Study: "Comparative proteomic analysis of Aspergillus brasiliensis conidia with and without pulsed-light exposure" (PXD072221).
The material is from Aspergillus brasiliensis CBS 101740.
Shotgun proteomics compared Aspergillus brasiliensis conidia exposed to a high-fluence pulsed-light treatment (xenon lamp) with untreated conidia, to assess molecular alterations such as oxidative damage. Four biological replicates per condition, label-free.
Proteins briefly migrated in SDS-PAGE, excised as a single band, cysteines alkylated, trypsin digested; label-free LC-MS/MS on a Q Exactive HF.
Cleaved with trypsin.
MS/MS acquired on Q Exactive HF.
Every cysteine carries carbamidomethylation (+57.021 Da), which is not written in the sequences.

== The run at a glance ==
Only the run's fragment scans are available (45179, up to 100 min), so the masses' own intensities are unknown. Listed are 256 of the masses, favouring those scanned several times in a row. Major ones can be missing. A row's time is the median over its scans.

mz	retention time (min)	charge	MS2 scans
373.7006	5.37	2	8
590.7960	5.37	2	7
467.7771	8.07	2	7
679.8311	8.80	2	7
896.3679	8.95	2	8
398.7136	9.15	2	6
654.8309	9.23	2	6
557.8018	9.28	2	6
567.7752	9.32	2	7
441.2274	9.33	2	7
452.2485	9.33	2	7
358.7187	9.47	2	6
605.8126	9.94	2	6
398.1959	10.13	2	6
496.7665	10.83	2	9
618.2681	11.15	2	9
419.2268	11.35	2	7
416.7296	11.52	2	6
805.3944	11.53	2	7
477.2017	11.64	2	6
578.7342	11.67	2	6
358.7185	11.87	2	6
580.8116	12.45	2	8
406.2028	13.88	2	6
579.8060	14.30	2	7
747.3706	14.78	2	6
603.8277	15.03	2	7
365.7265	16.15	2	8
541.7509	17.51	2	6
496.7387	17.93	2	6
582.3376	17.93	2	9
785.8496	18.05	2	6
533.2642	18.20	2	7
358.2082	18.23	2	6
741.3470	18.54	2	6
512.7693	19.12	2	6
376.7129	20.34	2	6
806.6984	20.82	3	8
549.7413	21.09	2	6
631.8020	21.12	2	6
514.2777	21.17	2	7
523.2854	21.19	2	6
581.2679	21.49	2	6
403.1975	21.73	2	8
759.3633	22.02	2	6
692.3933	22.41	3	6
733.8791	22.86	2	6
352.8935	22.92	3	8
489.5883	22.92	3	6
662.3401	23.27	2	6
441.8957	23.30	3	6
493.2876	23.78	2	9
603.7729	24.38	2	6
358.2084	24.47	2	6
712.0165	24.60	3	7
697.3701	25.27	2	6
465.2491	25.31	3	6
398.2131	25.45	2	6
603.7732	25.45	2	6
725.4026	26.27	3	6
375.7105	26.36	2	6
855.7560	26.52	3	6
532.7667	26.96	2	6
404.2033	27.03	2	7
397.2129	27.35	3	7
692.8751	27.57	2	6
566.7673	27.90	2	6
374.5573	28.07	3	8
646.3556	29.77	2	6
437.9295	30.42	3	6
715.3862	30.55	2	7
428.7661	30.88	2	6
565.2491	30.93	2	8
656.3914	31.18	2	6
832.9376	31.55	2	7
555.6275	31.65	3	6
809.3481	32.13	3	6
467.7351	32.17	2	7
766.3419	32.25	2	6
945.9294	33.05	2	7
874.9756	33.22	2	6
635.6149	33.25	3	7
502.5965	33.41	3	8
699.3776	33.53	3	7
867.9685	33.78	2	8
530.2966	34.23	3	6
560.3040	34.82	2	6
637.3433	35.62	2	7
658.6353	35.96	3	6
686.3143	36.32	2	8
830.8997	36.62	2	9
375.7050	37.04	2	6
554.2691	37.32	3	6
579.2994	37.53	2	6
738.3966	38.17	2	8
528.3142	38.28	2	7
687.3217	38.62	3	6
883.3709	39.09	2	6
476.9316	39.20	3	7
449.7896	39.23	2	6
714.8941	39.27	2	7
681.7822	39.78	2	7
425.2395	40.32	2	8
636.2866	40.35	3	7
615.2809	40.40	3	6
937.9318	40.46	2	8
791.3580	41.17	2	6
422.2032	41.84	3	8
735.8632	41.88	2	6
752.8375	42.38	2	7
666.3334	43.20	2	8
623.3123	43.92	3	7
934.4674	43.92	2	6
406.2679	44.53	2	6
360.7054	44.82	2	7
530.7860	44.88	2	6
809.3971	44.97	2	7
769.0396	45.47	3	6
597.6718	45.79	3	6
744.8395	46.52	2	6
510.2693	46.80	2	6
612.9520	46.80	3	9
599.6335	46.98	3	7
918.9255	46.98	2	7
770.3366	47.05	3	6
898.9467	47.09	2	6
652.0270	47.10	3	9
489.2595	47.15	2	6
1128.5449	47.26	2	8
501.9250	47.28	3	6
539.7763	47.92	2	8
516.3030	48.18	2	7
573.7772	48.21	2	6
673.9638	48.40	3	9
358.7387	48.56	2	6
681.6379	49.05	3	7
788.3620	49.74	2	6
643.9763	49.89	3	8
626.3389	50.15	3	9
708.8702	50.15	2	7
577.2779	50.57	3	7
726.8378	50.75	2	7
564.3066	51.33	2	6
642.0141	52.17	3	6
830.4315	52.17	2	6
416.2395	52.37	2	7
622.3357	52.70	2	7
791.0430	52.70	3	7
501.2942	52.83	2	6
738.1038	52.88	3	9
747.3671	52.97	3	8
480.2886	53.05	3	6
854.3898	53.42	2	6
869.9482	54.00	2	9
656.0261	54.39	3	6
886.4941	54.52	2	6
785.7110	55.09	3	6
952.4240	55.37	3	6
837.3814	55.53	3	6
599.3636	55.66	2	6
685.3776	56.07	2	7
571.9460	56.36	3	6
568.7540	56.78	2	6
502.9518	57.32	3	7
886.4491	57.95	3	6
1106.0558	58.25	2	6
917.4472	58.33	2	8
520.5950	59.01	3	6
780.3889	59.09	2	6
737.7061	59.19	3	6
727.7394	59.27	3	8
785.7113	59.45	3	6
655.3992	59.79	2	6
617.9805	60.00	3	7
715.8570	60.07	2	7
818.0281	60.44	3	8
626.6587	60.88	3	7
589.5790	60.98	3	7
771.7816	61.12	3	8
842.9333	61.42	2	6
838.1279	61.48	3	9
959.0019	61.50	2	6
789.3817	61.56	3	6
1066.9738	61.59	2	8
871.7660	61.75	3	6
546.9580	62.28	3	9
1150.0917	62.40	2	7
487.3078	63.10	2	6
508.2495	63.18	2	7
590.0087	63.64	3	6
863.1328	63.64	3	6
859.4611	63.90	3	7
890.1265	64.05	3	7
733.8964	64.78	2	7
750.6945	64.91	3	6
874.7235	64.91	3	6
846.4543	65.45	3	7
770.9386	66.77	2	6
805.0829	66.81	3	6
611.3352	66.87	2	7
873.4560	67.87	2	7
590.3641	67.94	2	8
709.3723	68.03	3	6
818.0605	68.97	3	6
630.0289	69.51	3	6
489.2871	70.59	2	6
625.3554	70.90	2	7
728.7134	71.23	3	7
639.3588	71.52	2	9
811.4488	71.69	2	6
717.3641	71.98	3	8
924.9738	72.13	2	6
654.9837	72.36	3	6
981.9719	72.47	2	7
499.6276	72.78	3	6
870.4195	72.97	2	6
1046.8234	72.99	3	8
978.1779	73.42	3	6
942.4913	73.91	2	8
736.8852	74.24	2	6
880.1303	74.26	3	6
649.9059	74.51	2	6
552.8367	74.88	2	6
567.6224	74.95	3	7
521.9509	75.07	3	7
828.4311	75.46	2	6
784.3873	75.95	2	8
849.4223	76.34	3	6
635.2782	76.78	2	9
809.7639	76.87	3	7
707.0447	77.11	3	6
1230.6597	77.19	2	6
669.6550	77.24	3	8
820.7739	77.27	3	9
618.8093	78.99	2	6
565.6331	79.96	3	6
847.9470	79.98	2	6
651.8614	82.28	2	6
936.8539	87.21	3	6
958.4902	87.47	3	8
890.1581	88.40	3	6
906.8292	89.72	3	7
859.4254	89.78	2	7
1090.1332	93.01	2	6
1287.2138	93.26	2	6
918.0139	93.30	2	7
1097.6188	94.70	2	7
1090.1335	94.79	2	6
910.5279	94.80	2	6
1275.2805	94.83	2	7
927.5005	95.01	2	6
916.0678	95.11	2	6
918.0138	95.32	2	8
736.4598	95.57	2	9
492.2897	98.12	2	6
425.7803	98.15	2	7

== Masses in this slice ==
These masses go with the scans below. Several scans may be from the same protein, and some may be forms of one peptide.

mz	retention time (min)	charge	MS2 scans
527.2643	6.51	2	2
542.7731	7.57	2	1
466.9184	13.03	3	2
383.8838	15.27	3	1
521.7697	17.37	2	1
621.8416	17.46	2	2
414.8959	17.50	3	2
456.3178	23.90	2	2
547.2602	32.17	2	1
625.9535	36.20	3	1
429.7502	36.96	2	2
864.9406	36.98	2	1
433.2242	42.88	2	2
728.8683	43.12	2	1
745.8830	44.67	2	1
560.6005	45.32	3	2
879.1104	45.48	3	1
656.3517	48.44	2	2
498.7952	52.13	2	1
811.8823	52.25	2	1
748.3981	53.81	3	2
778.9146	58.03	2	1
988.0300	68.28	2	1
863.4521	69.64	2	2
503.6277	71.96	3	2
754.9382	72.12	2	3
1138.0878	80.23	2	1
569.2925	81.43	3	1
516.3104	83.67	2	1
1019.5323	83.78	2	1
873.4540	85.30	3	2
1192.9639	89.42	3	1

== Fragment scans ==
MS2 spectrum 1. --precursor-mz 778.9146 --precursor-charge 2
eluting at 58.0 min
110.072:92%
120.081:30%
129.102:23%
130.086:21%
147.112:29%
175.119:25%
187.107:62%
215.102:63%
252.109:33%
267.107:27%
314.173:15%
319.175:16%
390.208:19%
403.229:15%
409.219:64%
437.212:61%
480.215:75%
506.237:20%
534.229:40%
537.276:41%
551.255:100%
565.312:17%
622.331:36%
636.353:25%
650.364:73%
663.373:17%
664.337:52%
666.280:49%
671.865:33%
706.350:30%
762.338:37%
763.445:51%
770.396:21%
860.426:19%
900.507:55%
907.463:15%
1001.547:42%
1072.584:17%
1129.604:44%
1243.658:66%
Assignment: E[Methyl]AVNGATHILFASGR
Probability: 90%
Also possible: none in contention
Source protein: FAD/NAD(P)-binding domain-containing protein (ASPBRDRAFT_56657, A0A1L9UDZ1)
Peak identities:
* 110.072 = H immonium
* 650.364 = y6
* 1243.658 = y12
* 215.102 = b2
* 187.107 = a2
* 900.507 = y8
* 763.445 = y7
* 1129.604 = y11
* 1001.547 = y9
* 537.276 = y5
* 622.331 = y12^2
* 671.865 = y13^2
* 120.081 = F immonium
* 175.119 = y1
* 770.396 = precursor-NH3^2
* 390.208 = y4
* 565.312 = y11^2
* 1072.584 = y10
* 319.175 = y3
* 907.463 = b9
* 314.173 = b3

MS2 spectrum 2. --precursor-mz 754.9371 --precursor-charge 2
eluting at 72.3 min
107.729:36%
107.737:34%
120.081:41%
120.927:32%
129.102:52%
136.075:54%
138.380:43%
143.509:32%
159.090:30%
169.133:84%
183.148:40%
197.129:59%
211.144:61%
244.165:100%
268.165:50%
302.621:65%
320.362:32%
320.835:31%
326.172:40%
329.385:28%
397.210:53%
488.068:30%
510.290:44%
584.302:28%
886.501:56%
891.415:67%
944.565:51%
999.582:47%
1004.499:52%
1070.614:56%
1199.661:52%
Assignment: IPVEALQALASATPK
Probability: 90%
Also possible: none in contention
Source protein: Dipeptidyl peptidase 3 (ASPBRDRAFT_44409, A0A1L9UIK4)
Peak identities:
* 244.165 = y2
* 211.144 = b2
* 886.501 = y9
* 1070.614 = y11
* 397.210 = PVEA internal
* 129.102 = y1-H2O
* 1199.661 = y12
* 999.582 = y10
* 510.290 = b5
* 326.172 = PVE internal
* 183.148 = a2

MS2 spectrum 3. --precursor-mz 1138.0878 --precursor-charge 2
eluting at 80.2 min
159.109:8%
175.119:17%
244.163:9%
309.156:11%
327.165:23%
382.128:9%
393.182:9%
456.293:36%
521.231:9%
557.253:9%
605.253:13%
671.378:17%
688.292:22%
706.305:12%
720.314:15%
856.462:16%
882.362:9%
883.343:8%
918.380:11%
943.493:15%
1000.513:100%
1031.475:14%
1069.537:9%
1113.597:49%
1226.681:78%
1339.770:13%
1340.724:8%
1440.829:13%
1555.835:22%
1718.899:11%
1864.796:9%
Assignment: [Acetyl]-STPTQYDTIIIGSGQGGTPLAR
Probability: 99%
Also possible: none in contention
Source protein: FAD/NAD(P)-binding domain-containing protein (ASPBRDRAFT_56657, A0A1L9UDZ1)
Peak identities:
* 1000.513 = y11
* 1226.681 = y13
* 1113.597 = y12
* 456.293 = y4
* 327.165 = PTQ internal
* 1555.835 = y16
* 671.378 = y7
* 175.119 = y1
* 856.462 = y9
* 943.493 = y10
* 720.314 = b6
* 1031.475 = b9-H2O
* 605.253 = PTQYD internal
* 1339.770 = y14
* 1440.829 = y15
* 706.305 = PTQYDT internal
* 918.380 = b8-H2O
* 1718.899 = y17
* 309.156 = PTQ-H2O internal
* 557.253 = b5

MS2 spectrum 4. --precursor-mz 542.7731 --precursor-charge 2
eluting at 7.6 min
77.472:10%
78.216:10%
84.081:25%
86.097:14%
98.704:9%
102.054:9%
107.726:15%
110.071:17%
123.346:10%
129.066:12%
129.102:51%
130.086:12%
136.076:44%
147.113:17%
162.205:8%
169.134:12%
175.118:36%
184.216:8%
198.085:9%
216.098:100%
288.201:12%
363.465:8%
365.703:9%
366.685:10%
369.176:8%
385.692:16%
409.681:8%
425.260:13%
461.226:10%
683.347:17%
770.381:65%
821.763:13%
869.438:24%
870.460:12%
Assignment: TNVSEEHLR
Probability: 99%
Also possible: none in contention
Source protein: Dipeptidyl peptidase 3 (ASPBRDRAFT_44409, A0A1L9UIK4)
Peak identities:
* 216.098 = b2
* 770.381 = y6
* 175.118 = y1
* 869.438 = y7
* 683.347 = y5
* 110.071 = H immonium
* 385.692 = y6^2
* 86.097 = L/I immonium
* 425.260 = y3
* 288.201 = y2
* 198.085 = b2-H2O
* 102.054 = E immonium

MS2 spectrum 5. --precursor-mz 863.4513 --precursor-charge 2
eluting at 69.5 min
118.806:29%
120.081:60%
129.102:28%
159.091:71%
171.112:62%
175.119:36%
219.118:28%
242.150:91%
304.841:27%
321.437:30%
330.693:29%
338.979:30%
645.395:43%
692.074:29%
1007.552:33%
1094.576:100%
Assignment: VAAFGWSAGYAGSALAVK
Probability: 90%
Also possible: none in contention
Source protein: Saccharopine dehydrogenase [NAD(+), L-lysine-forming] (ASPBRDRAFT_51745, A0A1L9UWK4)
Peak identities:
* 1094.576 = y12
* 242.150 = b3
* 159.091 = W immonium
* 171.112 = b2
* 120.081 = F immonium
* 645.395 = y7
* 1007.552 = y11
* 129.102 = y1-H2O

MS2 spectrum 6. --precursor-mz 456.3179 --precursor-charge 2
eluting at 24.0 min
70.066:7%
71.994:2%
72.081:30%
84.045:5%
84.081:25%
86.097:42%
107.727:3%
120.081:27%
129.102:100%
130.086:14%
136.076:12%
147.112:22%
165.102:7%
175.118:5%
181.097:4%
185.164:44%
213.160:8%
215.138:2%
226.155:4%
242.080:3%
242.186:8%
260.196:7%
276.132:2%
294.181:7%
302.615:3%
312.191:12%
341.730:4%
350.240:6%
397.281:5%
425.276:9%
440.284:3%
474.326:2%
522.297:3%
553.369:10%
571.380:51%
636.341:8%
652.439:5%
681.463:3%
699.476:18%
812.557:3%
Assignment: VLKPTLLK
Probability: 95%
Also possible: none in contention
Source protein: FAD/NAD(P)-binding domain-containing protein (ASPBRDRAFT_56657, A0A1L9UDZ1)
Peak identities:
* 129.102 = y1-H2O
* 571.380 = y5
* 185.164 = a2
* 86.097 = L/I immonium
* 72.081 = V immonium
* 84.081 = K-NH3 immonium
* 147.112 = y1
* 699.476 = y6
* 130.086 = y1-NH3
* 312.191 = PTL internal
* 553.369 = y5-H2O
* 425.276 = PTLL internal
* 242.186 = y2-H2O
* 213.160 = b2
* 70.066 = P immonium
* 260.196 = y2
* 294.181 = PTL-H2O internal
* 350.240 = y6^2
* 652.439 = b6
* 341.730 = y6-NH3^2
* 226.155 = KP internal
* 440.284 = LKPT internal
* 681.463 = y6-H2O
* 812.557 = y7
* 215.138 = TL internal
* 474.326 = y4

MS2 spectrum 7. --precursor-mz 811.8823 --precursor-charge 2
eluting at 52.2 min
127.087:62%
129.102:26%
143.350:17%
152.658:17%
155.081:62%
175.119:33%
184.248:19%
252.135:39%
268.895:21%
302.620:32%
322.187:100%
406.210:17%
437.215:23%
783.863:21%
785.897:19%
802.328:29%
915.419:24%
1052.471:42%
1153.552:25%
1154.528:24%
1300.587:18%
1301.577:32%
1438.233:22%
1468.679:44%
Assignment: GPPAFTHISYDDFR
Probability: 99%
Also possible: none in contention
Source protein: FAD/NAD(P)-binding domain-containing protein (ASPBRDRAFT_56657, A0A1L9UDZ1)
Peak identities:
* 322.187 = y2
* 127.087 = a2
* 155.081 = b2
* 1468.679 = y12
* 1052.471 = y8
* 252.135 = b3
* 175.119 = y1
* 1301.577 = b12
* 802.328 = y6
* 915.419 = y7
* 437.215 = y3
* 1300.587 = y10

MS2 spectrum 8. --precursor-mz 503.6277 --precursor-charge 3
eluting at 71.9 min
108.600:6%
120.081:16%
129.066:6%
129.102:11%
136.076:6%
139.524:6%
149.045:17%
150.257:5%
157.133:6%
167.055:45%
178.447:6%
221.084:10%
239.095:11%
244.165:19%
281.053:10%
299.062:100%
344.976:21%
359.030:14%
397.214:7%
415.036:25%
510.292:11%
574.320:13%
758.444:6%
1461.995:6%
Assignment: IPVEALQALASATPK
Probability: 90%
Also possible: none in contention
Source protein: Dipeptidyl peptidase 3 (ASPBRDRAFT_44409, A0A1L9UIK4)
Peak identities:
* 244.165 = y2
* 574.320 = y6
* 510.292 = b5
* 129.102 = y1-H2O
* 758.444 = y8

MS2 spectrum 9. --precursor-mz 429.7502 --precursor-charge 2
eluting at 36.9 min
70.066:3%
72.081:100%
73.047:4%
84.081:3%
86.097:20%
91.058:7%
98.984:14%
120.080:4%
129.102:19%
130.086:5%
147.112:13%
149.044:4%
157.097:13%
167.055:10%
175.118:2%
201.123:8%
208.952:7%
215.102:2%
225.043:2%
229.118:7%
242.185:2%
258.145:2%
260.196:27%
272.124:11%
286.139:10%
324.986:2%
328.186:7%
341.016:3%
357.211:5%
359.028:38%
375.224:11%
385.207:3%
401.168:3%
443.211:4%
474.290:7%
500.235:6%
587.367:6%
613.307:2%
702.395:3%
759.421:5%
Assignment: GEVVDVLK
Probability: 85%
Also possible: GVEVDVLK (10%)
Source protein: Uncharacterized protein (ASPBRDRAFT_131426, A0A1L9UCU9)
Peak identities under the best match:
* 72.081 = V immonium
* 260.196 = y2
* 86.097 = L/I immonium
* 129.102 = y1-H2O
* 147.112 = y1
* 286.139 = b3
* 201.123 = EV-CO internal
* 474.290 = y4
* 229.118 = EV internal
* 328.186 = EVV internal
* 500.235 = b5
* 130.086 = y1-NH3
* 357.211 = a4
* 443.211 = EVVD internal
* 84.081 = K-NH3 immonium
* 385.207 = b4
* 242.185 = y2-H2O
* 258.145 = a3
* 215.102 = VD internal

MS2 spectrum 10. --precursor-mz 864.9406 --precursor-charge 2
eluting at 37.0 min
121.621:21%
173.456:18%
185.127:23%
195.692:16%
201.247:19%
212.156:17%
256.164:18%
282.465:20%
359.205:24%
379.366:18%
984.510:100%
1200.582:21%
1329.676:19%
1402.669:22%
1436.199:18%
Assignment: IAAATTTDPTDLQAPSR
Probability: 90%
Also possible: none in contention
Source protein: 3-hydroxybutyryl-CoA dehydrogenase (ASPBRDRAFT_35958, A0A1L9UYZ3)
Peak identities:
* 984.510 = y9
* 359.205 = y3
* 185.127 = b2
* 1402.669 = y13
* 1200.582 = y11
* 256.164 = b3

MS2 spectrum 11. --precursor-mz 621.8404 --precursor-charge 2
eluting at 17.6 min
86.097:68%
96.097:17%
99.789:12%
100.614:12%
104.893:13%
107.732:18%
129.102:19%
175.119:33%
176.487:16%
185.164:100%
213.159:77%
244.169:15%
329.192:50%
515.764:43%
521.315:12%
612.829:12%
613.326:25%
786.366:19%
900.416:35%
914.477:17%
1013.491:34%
Assignment: IVINTGCRPGR
Probability: 90%
Also possible: none in contention
Source protein: FAD/NAD(P)-binding domain-containing protein (ASPBRDRAFT_56657, A0A1L9UDZ1)
Peak identities:
* 185.164 = a2
* 213.159 = b2
* 86.097 = L/I immonium
* 329.192 = y3
* 515.764 = y9^2
* 900.416 = y8-NH3
* 1013.491 = y9-NH3
* 175.119 = y1
* 613.326 = precursor-NH3^2
* 786.366 = y7-NH3
* 914.477 = b8
* 612.829 = precursor-H2O^2

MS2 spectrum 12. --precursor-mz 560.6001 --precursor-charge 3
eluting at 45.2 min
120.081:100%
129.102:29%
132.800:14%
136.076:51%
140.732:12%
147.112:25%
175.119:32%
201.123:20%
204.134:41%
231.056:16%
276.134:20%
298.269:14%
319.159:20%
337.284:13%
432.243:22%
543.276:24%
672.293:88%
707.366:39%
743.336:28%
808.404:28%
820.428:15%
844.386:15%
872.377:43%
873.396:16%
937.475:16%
Assignment: DRDLGDAETFQLDGK
Probability: 99%
Also possible: none in contention
Source protein: Dipeptidyl peptidase 3 (ASPBRDRAFT_44409, A0A1L9UIK4)
Peak identities:
* 120.081 = F immonium
* 672.293 = b6
* 872.377 = b8
* 204.134 = y2
* 707.366 = y6
* 129.102 = y1-H2O
* 808.404 = y7
* 743.336 = b7
* 147.112 = y1
* 543.276 = y5-NH3
* 432.243 = y4
* 319.159 = y3
* 276.134 = FQ internal
* 937.475 = y8

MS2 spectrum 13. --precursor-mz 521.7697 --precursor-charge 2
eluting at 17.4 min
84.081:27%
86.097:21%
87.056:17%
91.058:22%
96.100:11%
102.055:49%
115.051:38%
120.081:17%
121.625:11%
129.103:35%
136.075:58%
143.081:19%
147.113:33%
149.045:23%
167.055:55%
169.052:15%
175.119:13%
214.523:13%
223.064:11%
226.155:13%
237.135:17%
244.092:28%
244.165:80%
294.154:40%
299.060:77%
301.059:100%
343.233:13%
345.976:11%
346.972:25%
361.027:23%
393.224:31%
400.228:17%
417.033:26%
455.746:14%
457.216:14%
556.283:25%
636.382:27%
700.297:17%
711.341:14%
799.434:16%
Assignment: GGEYGVHVPK
Probability: 99%
Also possible: none in contention
Source protein: FAD/NAD(P)-binding domain-containing protein (ASPBRDRAFT_56657, A0A1L9UDZ1)
Peak identities:
* 244.165 = y2
* 136.075 = Y immonium
* 102.055 = E immonium
* 294.154 = GVH internal
* 115.051 = b2
* 129.103 = y1-H2O
* 147.113 = y1
* 393.224 = GVHV internal
* 244.092 = b3
* 636.382 = y6
* 84.081 = K-NH3 immonium
* 400.228 = y7^2
* 87.056 = a2
* 700.297 = b7
* 455.746 = y8-H2O^2
* 457.216 = YGVH internal
* 343.233 = y3
* 226.155 = y2-H2O

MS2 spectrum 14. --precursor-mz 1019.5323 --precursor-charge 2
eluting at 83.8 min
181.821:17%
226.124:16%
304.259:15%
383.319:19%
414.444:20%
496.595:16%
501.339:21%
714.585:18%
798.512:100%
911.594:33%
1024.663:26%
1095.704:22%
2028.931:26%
Assignment: ESSEM[Oxidation]FSQALLPSLLQLK selected as M+1
Probability: 90%
Also possible: none in contention
Source protein: Saccharopine dehydrogenase [NAD(+), L-lysine-forming] (ASPBRDRAFT_51745, A0A1L9UWK4)
Peak identities:
* 798.512 = y7
* 911.594 = y8
* 1024.663 = y9
* 1095.704 = y10
* 501.339 = y4

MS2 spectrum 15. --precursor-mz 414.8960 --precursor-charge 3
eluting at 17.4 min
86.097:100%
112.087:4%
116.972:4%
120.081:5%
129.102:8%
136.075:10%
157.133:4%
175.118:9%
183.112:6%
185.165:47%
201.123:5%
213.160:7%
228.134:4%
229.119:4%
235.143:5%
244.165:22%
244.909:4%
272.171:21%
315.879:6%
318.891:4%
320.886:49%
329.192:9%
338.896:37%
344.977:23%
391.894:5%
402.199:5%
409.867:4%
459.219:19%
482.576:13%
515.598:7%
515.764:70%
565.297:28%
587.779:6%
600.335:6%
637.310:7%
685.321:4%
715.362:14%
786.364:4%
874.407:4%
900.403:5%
Same neutral mass as scan 11, at another charge and at about the same time. The peaks in common include scan 11's b2, y1, y3 and y9^2.
Assignment: IVINTGCRPGR
Probability: 99%
Also possible: none in contention
Source protein: FAD/NAD(P)-binding domain-containing protein (ASPBRDRAFT_56657, A0A1L9UDZ1)
Peak identities:
* 86.097 = L/I immonium
* 515.764 = y9^2
* 185.165 = a2
* 565.297 = y10^2
* 459.219 = y8^2
* 175.118 = y1
* 329.192 = y3
* 213.160 = b2
* 900.403 = y8-NH3
* 402.199 = y7^2
* 786.364 = y7-NH3
* 685.321 = y6-NH3
* 228.134 = IN internal
* 112.087 = R-NH3 immonium

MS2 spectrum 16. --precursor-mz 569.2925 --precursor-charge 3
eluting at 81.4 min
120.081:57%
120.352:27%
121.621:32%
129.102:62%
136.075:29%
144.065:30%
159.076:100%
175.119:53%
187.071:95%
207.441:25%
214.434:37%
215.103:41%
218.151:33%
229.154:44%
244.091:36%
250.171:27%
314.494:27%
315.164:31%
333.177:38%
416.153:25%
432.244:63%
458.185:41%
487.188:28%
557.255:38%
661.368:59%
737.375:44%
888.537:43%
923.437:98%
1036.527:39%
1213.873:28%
Assignment: DAGVDVIIGEASFVDAK
Probability: 99%
Also possible: none in contention
Source protein: FAD/NAD(P)-binding domain-containing protein (ASPBRDRAFT_56657, A0A1L9UDZ1)
Peak identities:
* 159.076 = a2
* 923.437 = y9
* 187.071 = b2
* 432.244 = y4
* 129.102 = y1-H2O
* 120.081 = F immonium
* 737.375 = y7
* 215.103 = VD internal
* 458.185 = b5
* 1036.527 = y10
* 557.255 = b6
* 333.177 = y3
* 244.091 = b3
* 218.151 = y2
* 315.164 = y3-H2O

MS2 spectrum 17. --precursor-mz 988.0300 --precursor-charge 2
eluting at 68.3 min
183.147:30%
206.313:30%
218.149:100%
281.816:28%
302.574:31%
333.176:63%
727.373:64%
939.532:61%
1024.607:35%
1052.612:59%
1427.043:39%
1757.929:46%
Relative to scan 16, this peptide measures about 269.19 Da heavier. Recurring here: scan 16's y2 and y3. Shifted by that mass: scan 16's b5 to 727.373 (b7 here).
Assignment: LRDAGVDVIIGEASFVDAK
Probability: 90%
Also possible: none in contention
Source protein: FAD/NAD(P)-binding domain-containing protein (ASPBRDRAFT_56657, A0A1L9UDZ1)
Peak identities:
* 218.149 = y2
* 727.373 = b7
* 333.176 = y3
* 939.532 = b9
* 1052.612 = b10
* 1757.929 = b17

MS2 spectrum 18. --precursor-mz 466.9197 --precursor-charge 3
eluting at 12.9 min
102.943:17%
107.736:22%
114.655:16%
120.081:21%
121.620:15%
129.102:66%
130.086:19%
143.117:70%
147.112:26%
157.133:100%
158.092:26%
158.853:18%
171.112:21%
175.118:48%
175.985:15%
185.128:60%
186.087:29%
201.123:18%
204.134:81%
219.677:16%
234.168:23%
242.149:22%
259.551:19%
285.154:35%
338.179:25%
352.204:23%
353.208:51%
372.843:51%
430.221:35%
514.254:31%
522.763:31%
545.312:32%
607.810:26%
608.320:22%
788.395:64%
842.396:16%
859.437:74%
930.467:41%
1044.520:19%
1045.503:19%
Assignment: LAGLNAANENQKR
Probability: 99%
Also possible: none in contention
Source protein: Dipeptidyl peptidase 3 (ASPBRDRAFT_44409, A0A1L9UIK4)
Peak identities:
* 157.133 = a2
* 859.437 = y7
* 143.117 = GL-CO internal
* 788.395 = y6
* 185.128 = b2
* 175.118 = y1
* 930.467 = y8
* 430.221 = y7^2
* 285.154 = GLN internal
* 545.312 = y4
* 514.254 = y9-NH3^2
* 522.763 = y9^2
* 186.087 = NA internal
* 607.810 = y11^2
* 158.092 = y1-NH3
* 242.149 = b3
* 171.112 = GL internal
* 1044.520 = y9
* 842.396 = y7-NH3

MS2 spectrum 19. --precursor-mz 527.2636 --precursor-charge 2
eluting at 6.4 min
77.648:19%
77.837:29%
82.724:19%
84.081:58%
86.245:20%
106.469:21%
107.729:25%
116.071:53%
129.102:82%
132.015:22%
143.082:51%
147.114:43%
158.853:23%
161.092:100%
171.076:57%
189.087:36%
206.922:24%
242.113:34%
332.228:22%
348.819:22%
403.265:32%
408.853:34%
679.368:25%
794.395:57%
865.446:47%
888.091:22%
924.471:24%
Assignment: STADFEAGKK
Probability: 99%
Also possible: none in contention
Source protein: Dipeptidyl peptidase 3 (ASPBRDRAFT_44409, A0A1L9UIK4)
Peak identities:
* 161.092 = a2
* 129.102 = y1-H2O
* 84.081 = K-NH3 immonium
* 794.395 = y7
* 171.076 = b2-H2O
* 865.446 = y8
* 147.114 = y1
* 189.087 = b2
* 242.113 = b3-H2O
* 403.265 = y4
* 679.368 = y6
* 332.228 = y3

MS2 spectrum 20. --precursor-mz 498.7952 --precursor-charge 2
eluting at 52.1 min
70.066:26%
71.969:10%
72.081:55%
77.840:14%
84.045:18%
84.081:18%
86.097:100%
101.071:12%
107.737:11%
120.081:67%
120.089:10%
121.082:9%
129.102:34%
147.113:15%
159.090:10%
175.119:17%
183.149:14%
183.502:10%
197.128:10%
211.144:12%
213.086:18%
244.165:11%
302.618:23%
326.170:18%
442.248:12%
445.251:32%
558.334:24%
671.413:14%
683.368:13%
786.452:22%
Assignment: LPDLIGVNR
Probability: 99%
Also possible: none in contention
Source protein: Enoyl-CoA hydratase (ASPBRDRAFT_115560, A0A1L9UWK9)
Peak identities:
* 86.097 = L/I immonium
* 72.081 = V immonium
* 445.251 = y4
* 70.066 = P immonium
* 558.334 = y5
* 786.452 = y7
* 213.086 = PD internal
* 326.170 = b3
* 175.119 = y1
* 671.413 = y6
* 183.149 = a2
* 442.248 = y8^2
* 211.144 = b2

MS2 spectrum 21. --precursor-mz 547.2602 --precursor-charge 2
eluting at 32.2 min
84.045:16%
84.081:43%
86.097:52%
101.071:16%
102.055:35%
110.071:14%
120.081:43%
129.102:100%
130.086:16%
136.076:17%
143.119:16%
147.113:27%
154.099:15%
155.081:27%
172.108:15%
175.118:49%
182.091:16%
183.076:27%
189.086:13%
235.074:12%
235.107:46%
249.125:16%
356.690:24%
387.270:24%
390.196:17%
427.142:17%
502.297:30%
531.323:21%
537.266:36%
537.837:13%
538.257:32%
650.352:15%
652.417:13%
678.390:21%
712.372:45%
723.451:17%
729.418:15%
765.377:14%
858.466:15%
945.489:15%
Assignment: QAEDLFNEK
Probability: 99%
Also possible: none in contention
Source protein: Saccharopine dehydrogenase [NAD(+), L-lysine-forming] (ASPBRDRAFT_51745, A0A1L9UWK4)
Peak identities:
* 129.102 = y1-H2O
* 86.097 = L/I immonium
* 120.081 = F immonium
* 84.081 = K-NH3 immonium
* 537.266 = y4
* 102.055 = E immonium
* 538.257 = precursor-H2O^2
* 183.076 = b2-NH3
* 147.113 = y1
* 390.196 = y3
* 427.142 = b4-NH3
* 84.045 = E-H2O immonium
* 101.071 = a1
* 130.086 = y1-NH3
* 182.091 = b2-H2O
* 650.352 = y5
* 172.108 = a2
* 765.377 = y6

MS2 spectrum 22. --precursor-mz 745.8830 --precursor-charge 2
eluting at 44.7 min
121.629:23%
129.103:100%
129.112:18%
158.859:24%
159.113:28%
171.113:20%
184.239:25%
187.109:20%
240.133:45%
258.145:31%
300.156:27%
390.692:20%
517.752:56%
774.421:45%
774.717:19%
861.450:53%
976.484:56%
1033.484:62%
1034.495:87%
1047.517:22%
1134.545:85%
Assignment: VASVSADSPGFLANR
Probability: 99%
Also possible: none in contention
Source protein: 3-hydroxybutyryl-CoA dehydrogenase (ASPBRDRAFT_35958, A0A1L9UYZ3)
Peak identities:
* 1134.545 = y11
* 976.484 = y9
* 861.450 = y8
* 240.133 = b3-H2O
* 774.421 = y7
* 258.145 = b3
* 159.113 = SV-CO internal
* 1047.517 = y10
* 187.109 = SV internal
* 171.113 = b2
* 129.112 = R immonium

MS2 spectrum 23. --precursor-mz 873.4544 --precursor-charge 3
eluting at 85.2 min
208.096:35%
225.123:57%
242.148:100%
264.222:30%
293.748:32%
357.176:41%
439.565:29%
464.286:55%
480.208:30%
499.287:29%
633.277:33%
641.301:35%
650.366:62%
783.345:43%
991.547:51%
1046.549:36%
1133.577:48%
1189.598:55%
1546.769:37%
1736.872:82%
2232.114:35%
Assignment: LQDAVFAHPTFAESLNNLWGFLK
Probability: 90%
Also possible: none in contention
Source protein: FAD/NAD(P)-binding domain-containing protein (ASPBRDRAFT_56657, A0A1L9UDZ1)
Peak identities:
* 242.148 = b2
* 1736.872 = y15
* 650.366 = y5
* 225.123 = b2-NH3
* 464.286 = y4
* 991.547 = y8
* 357.176 = b3
* 1046.549 = y18^2

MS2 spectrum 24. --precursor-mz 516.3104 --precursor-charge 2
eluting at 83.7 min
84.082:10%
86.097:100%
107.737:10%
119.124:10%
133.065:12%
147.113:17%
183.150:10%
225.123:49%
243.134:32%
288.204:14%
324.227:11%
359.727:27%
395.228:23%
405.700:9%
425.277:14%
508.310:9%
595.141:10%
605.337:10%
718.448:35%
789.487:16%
Assignment: [Acetyl]-SIAPIITFK
Probability: 99%
Also possible: none in contention
Source protein: Pru domain-containing protein (ASPBRDRAFT_149654, A0A1L9UQ08)
Peak identities:
* 86.097 = L/I immonium
* 225.123 = b2-H2O
* 718.448 = y6
* 243.134 = b2
* 359.727 = y6^2
* 395.228 = y3
* 147.113 = y1
* 789.487 = y7
* 425.277 = PIIT internal
* 324.227 = PII internal
* 84.082 = K-NH3 immonium
* 508.310 = y4

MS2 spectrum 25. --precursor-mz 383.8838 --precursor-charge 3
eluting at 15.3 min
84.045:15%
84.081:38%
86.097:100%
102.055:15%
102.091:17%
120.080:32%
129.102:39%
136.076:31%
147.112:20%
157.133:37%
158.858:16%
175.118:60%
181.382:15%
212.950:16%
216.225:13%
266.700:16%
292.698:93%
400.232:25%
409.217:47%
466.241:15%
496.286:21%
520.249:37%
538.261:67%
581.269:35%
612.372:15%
Assignment: KRDIVESFR
Probability: 99%
Also possible: none in contention
Source protein: FAD/NAD(P)-binding domain-containing protein (ASPBRDRAFT_56657, A0A1L9UDZ1)
Peak identities:
* 86.097 = L/I immonium
* 538.261 = y4
* 175.118 = y1
* 409.217 = y3
* 84.081 = K-NH3 immonium
* 520.249 = y4-H2O
* 120.080 = F immonium
* 400.232 = b3
* 496.286 = b4-NH3
* 84.045 = E-H2O immonium
* 612.372 = b5
* 102.055 = E immonium

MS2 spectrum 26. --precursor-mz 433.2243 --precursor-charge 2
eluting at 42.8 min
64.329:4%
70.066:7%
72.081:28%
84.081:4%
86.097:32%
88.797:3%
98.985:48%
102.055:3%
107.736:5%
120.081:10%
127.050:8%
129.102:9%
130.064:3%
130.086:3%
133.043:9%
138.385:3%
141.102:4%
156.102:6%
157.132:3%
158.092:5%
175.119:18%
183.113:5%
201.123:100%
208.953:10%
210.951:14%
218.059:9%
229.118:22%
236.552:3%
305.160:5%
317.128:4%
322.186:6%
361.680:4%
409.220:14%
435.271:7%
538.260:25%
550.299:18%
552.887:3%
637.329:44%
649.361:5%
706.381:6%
Relative to scan 25, this peptide measures about 284.20 Da lighter. The peaks in common include scan 25's y1, y3 and y4.
Assignment: DIVESFR
Probability: 99%
Also possible: none in contention
Source protein: FAD/NAD(P)-binding domain-containing protein (ASPBRDRAFT_56657, A0A1L9UDZ1)
Peak identities:
* 201.123 = a2
* 637.329 = y5
* 86.097 = L/I immonium
* 72.081 = V immonium
* 538.260 = y4
* 229.118 = b2
* 175.119 = y1
* 409.220 = y3
* 120.081 = F immonium
* 322.186 = y2
* 305.160 = y2-NH3
* 158.092 = y1-NH3
* 102.055 = E immonium
Likely co-fragmented peptide: CGVDIFR/2 at m/z 433.71, with b2 218.059, b3 317.128, y3 435.271, y4 550.299, y5 649.361

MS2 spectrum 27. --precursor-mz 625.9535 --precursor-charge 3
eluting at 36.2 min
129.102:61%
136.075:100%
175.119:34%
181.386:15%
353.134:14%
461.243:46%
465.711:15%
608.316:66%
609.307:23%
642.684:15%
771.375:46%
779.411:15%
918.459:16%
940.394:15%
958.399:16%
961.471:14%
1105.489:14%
Assignment: YGQQHADGTFYFTNAR
Probability: 90%
Also possible: none in contention
Source protein: Major facilitator superfamily (MFS) profile domain-containing protein (ASPBRDRAFT_129121, A0A1L9UFK8)
Peak identities:
* 136.075 = Y immonium
* 608.316 = y5
* 771.375 = y6
* 461.243 = y4
* 175.119 = y1
* 918.459 = y7
* 958.399 = b9
* 940.394 = b9-H2O
* 1105.489 = b10

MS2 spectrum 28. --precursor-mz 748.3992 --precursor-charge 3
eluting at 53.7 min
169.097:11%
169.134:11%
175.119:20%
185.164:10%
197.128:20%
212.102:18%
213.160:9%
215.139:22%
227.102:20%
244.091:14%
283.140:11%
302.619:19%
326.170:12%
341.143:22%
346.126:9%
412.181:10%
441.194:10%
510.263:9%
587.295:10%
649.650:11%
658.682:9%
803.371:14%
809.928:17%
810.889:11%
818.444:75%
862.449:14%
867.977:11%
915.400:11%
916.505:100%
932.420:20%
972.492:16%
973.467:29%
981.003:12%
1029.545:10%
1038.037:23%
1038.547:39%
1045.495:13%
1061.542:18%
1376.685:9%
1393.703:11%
Assignment: APNEPVPFIAEKDLEVYRR
Probability: 90%
Also possible: none in contention
Source protein: Dipeptidyl peptidase 3 (ASPBRDRAFT_44409, A0A1L9UIK4)
Peak identities:
* 916.505 = y15^2
* 818.444 = y13^2
* 1038.547 = y17^2 13C
* 1038.037 = y17^2
* 341.143 = PNE internal
* 175.119 = y1
* 809.928 = y13-NH3^2
* 326.170 = EPV internal
* 867.977 = y14^2
* 283.140 = b3
* 169.097 = b2
* 412.181 = b4

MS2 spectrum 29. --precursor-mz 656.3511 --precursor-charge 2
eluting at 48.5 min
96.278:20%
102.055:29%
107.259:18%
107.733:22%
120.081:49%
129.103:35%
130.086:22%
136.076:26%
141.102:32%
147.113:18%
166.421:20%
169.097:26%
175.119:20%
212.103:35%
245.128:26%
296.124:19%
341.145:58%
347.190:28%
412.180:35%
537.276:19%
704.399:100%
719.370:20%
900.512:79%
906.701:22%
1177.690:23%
Assignment: APNEPVPFIAEK
Probability: 90%
Also possible: none in contention
Source protein: Dipeptidyl peptidase 3 (ASPBRDRAFT_44409, A0A1L9UIK4)
Peak identities:
* 704.399 = y6
* 900.512 = y8
* 341.145 = PNE internal
* 120.081 = F immonium
* 412.180 = b4
* 129.103 = y1-H2O
* 212.103 = PN internal
* 141.102 = a2
* 102.055 = E immonium
* 347.190 = y3
* 245.128 = PF internal
* 169.097 = b2
* 130.086 = y1-NH3
* 147.113 = y1

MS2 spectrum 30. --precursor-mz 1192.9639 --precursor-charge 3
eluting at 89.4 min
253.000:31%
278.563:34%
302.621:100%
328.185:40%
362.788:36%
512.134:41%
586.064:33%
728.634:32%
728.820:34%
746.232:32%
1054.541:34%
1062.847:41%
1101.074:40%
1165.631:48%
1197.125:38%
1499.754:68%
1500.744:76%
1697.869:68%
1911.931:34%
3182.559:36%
Assignment: VLDSTSIMELGEVPGHLVVVGGGYIGVEFGQLFR selected as M+2
Probability: 60%
Also possible: none in contention
Source protein: FAD/NAD(P)-binding domain-containing protein (ASPBRDRAFT_56657, A0A1L9UDZ1), if the peptide is right
Peak identities:
* 1499.754 = y14
* 1697.869 = y16
* 1165.631 = y10
* 328.185 = b3

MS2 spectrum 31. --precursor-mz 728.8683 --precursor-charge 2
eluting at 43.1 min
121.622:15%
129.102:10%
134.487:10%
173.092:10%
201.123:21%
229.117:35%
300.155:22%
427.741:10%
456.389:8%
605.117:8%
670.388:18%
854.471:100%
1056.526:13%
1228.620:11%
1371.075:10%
Assignment: VEATSDPSPLDAVR
Probability: 90%
Also possible: none in contention
Source protein: Surfeit locus protein 4 (ASPBRDRAFT_121572, A0A1L9UQF8)
Peak identities:
* 854.471 = y8
* 229.117 = b2
* 300.155 = b3
* 201.123 = a2
* 670.388 = y6
* 1056.526 = y10
* 1228.620 = y12
* 173.092 = AT internal
* 427.741 = y8^2

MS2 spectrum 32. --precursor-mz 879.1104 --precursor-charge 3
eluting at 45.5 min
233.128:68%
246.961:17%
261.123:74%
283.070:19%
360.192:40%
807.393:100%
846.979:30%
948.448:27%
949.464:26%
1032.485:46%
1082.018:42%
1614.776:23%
Assignment: IVPYVAYTDPQFGHVGLHEHEAR
Probability: 60%
Also possible: none in contention
Source protein: FAD/NAD(P)-binding domain-containing protein (ASPBRDRAFT_56657, A0A1L9UDZ1), if the peptide is right
Peak identities:
* 807.393 = y14^2
* 261.123 = PY internal
* 233.128 = PY-CO internal
* 1032.485 = y18^2
* 1082.018 = y19^2
* 360.192 = VPY internal
* 948.448 = y8

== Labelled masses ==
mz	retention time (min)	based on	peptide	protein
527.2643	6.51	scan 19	STADFEAGKK	Dipeptidyl peptidase 3 (A0A1L9UIK4)
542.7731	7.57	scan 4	TNVSEEHLR	Dipeptidyl peptidase 3 (A0A1L9UIK4)
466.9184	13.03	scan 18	LAGLNAANENQKR	Dipeptidyl peptidase 3 (A0A1L9UIK4)
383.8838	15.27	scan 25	KRDIVESFR	FAD/NAD(P)-binding domain-containing protein (A0A1L9UDZ1)
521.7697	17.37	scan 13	GGEYGVHVPK	FAD/NAD(P)-binding domain-containing protein (A0A1L9UDZ1)
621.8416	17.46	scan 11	IVINTGCRPGR	FAD/NAD(P)-binding domain-containing protein (A0A1L9UDZ1)
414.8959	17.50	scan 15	IVINTGCRPGR	FAD/NAD(P)-binding domain-containing protein (A0A1L9UDZ1)
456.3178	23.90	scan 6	VLKPTLLK	FAD/NAD(P)-binding domain-containing protein (A0A1L9UDZ1)
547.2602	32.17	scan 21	QAEDLFNEK	Saccharopine dehydrogenase [NAD(+), L-lysine-forming] (A0A1L9UWK4)
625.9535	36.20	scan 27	YGQQHADGTFYFTNAR	Major facilitator superfamily (MFS) profile domain-containing protein (A0A1L9UFK8)
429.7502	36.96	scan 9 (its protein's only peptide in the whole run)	GEVVDVLK	Uncharacterized protein (A0A1L9UCU9) (rests on one peptide)
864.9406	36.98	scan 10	IAAATTTDPTDLQAPSR	3-hydroxybutyryl-CoA dehydrogenase (A0A1L9UYZ3)
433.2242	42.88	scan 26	DIVESFR	FAD/NAD(P)-binding domain-containing protein (A0A1L9UDZ1)
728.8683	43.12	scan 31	VEATSDPSPLDAVR	Surfeit locus protein 4 (A0A1L9UQF8)
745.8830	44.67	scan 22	VASVSADSPGFLANR	3-hydroxybutyryl-CoA dehydrogenase (A0A1L9UYZ3)
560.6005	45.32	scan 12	DRDLGDAETFQLDGK	Dipeptidyl peptidase 3 (A0A1L9UIK4)
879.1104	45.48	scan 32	IVPYVAYTDPQFGHVGLHEHEAR (uncertain)	FAD/NAD(P)-binding domain-containing protein (A0A1L9UDZ1), if the peptide is right
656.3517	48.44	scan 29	APNEPVPFIAEK	Dipeptidyl peptidase 3 (A0A1L9UIK4)
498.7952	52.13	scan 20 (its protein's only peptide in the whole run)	LPDLIGVNR	Enoyl-CoA hydratase (A0A1L9UWK9) (rests on one peptide)
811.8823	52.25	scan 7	GPPAFTHISYDDFR	FAD/NAD(P)-binding domain-containing protein (A0A1L9UDZ1)
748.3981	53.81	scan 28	APNEPVPFIAEKDLEVYRR	Dipeptidyl peptidase 3 (A0A1L9UIK4)
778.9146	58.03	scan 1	E[Methyl]AVNGATHILFASGR	FAD/NAD(P)-binding domain-containing protein (A0A1L9UDZ1)
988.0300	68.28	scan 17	LRDAGVDVIIGEASFVDAK	FAD/NAD(P)-binding domain-containing protein (A0A1L9UDZ1)
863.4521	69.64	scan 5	VAAFGWSAGYAGSALAVK	Saccharopine dehydrogenase [NAD(+), L-lysine-forming] (A0A1L9UWK4)
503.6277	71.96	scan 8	IPVEALQALASATPK	Dipeptidyl peptidase 3 (A0A1L9UIK4)
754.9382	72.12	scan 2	IPVEALQALASATPK	Dipeptidyl peptidase 3 (A0A1L9UIK4)
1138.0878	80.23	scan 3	[Acetyl]-STPTQYDTIIIGSGQGGTPLAR	FAD/NAD(P)-binding domain-containing protein (A0A1L9UDZ1)
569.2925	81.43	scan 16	DAGVDVIIGEASFVDAK	FAD/NAD(P)-binding domain-containing protein (A0A1L9UDZ1)
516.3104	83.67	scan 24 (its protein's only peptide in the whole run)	[Acetyl]-SIAPIITFK	Pru domain-containing protein (A0A1L9UQ08) (rests on one peptide)
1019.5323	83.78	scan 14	ESSEM[Oxidation]FSQALLPSLLQLK selected as M+1	Saccharopine dehydrogenase [NAD(+), L-lysine-forming] (A0A1L9UWK4)
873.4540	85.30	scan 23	LQDAVFAHPTFAESLNNLWGFLK	FAD/NAD(P)-binding domain-containing protein (A0A1L9UDZ1)
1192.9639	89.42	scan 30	VLDSTSIMELGEVPGHLVVVGGGYIGVEFGQLFR selected as M+2 (uncertain)	FAD/NAD(P)-binding domain-containing protein (A0A1L9UDZ1), if the peptide is right

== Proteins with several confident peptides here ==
- Scans 1, 3, 6, 7, 11, 13, 15, 16, 17, 23, 25 and 26: 11 peptides of FAD/NAD(P)-binding domain-containing protein (ASPBRDRAFT_56657, A0A1L9UDZ1). These scans cover residues 2-23, 68-77, 101-109, 116-134, 154-164, 277-291, 334-355 and 463-485 of its 485 residues. Scans 30 and 32 may belong here too.
- Scans 2, 4, 8, 12, 18, 19, 28 and 29: 7 peptides of Dipeptidyl peptidase 3 (ASPBRDRAFT_44409, A0A1L9UIK4). These scans cover residues 85-93, 121-135, 226-240, 266-278, 419-437 and 635-644 of its 707 residues.
- Scans 5, 14 and 21: 3 peptides of Saccharopine dehydrogenase [NAD(+), L-lysine-forming] (ASPBRDRAFT_51745, A0A1L9UWK4). These scans cover residues 132-149, 332-349 and 359-367 of its 1033 residues.
- Scans 10 and 22: 2 peptides of 3-hydroxybutyryl-CoA dehydrogenase (ASPBRDRAFT_35958, A0A1L9UYZ3). These scans cover residues 141-157 and 199-213 of its 304 residues.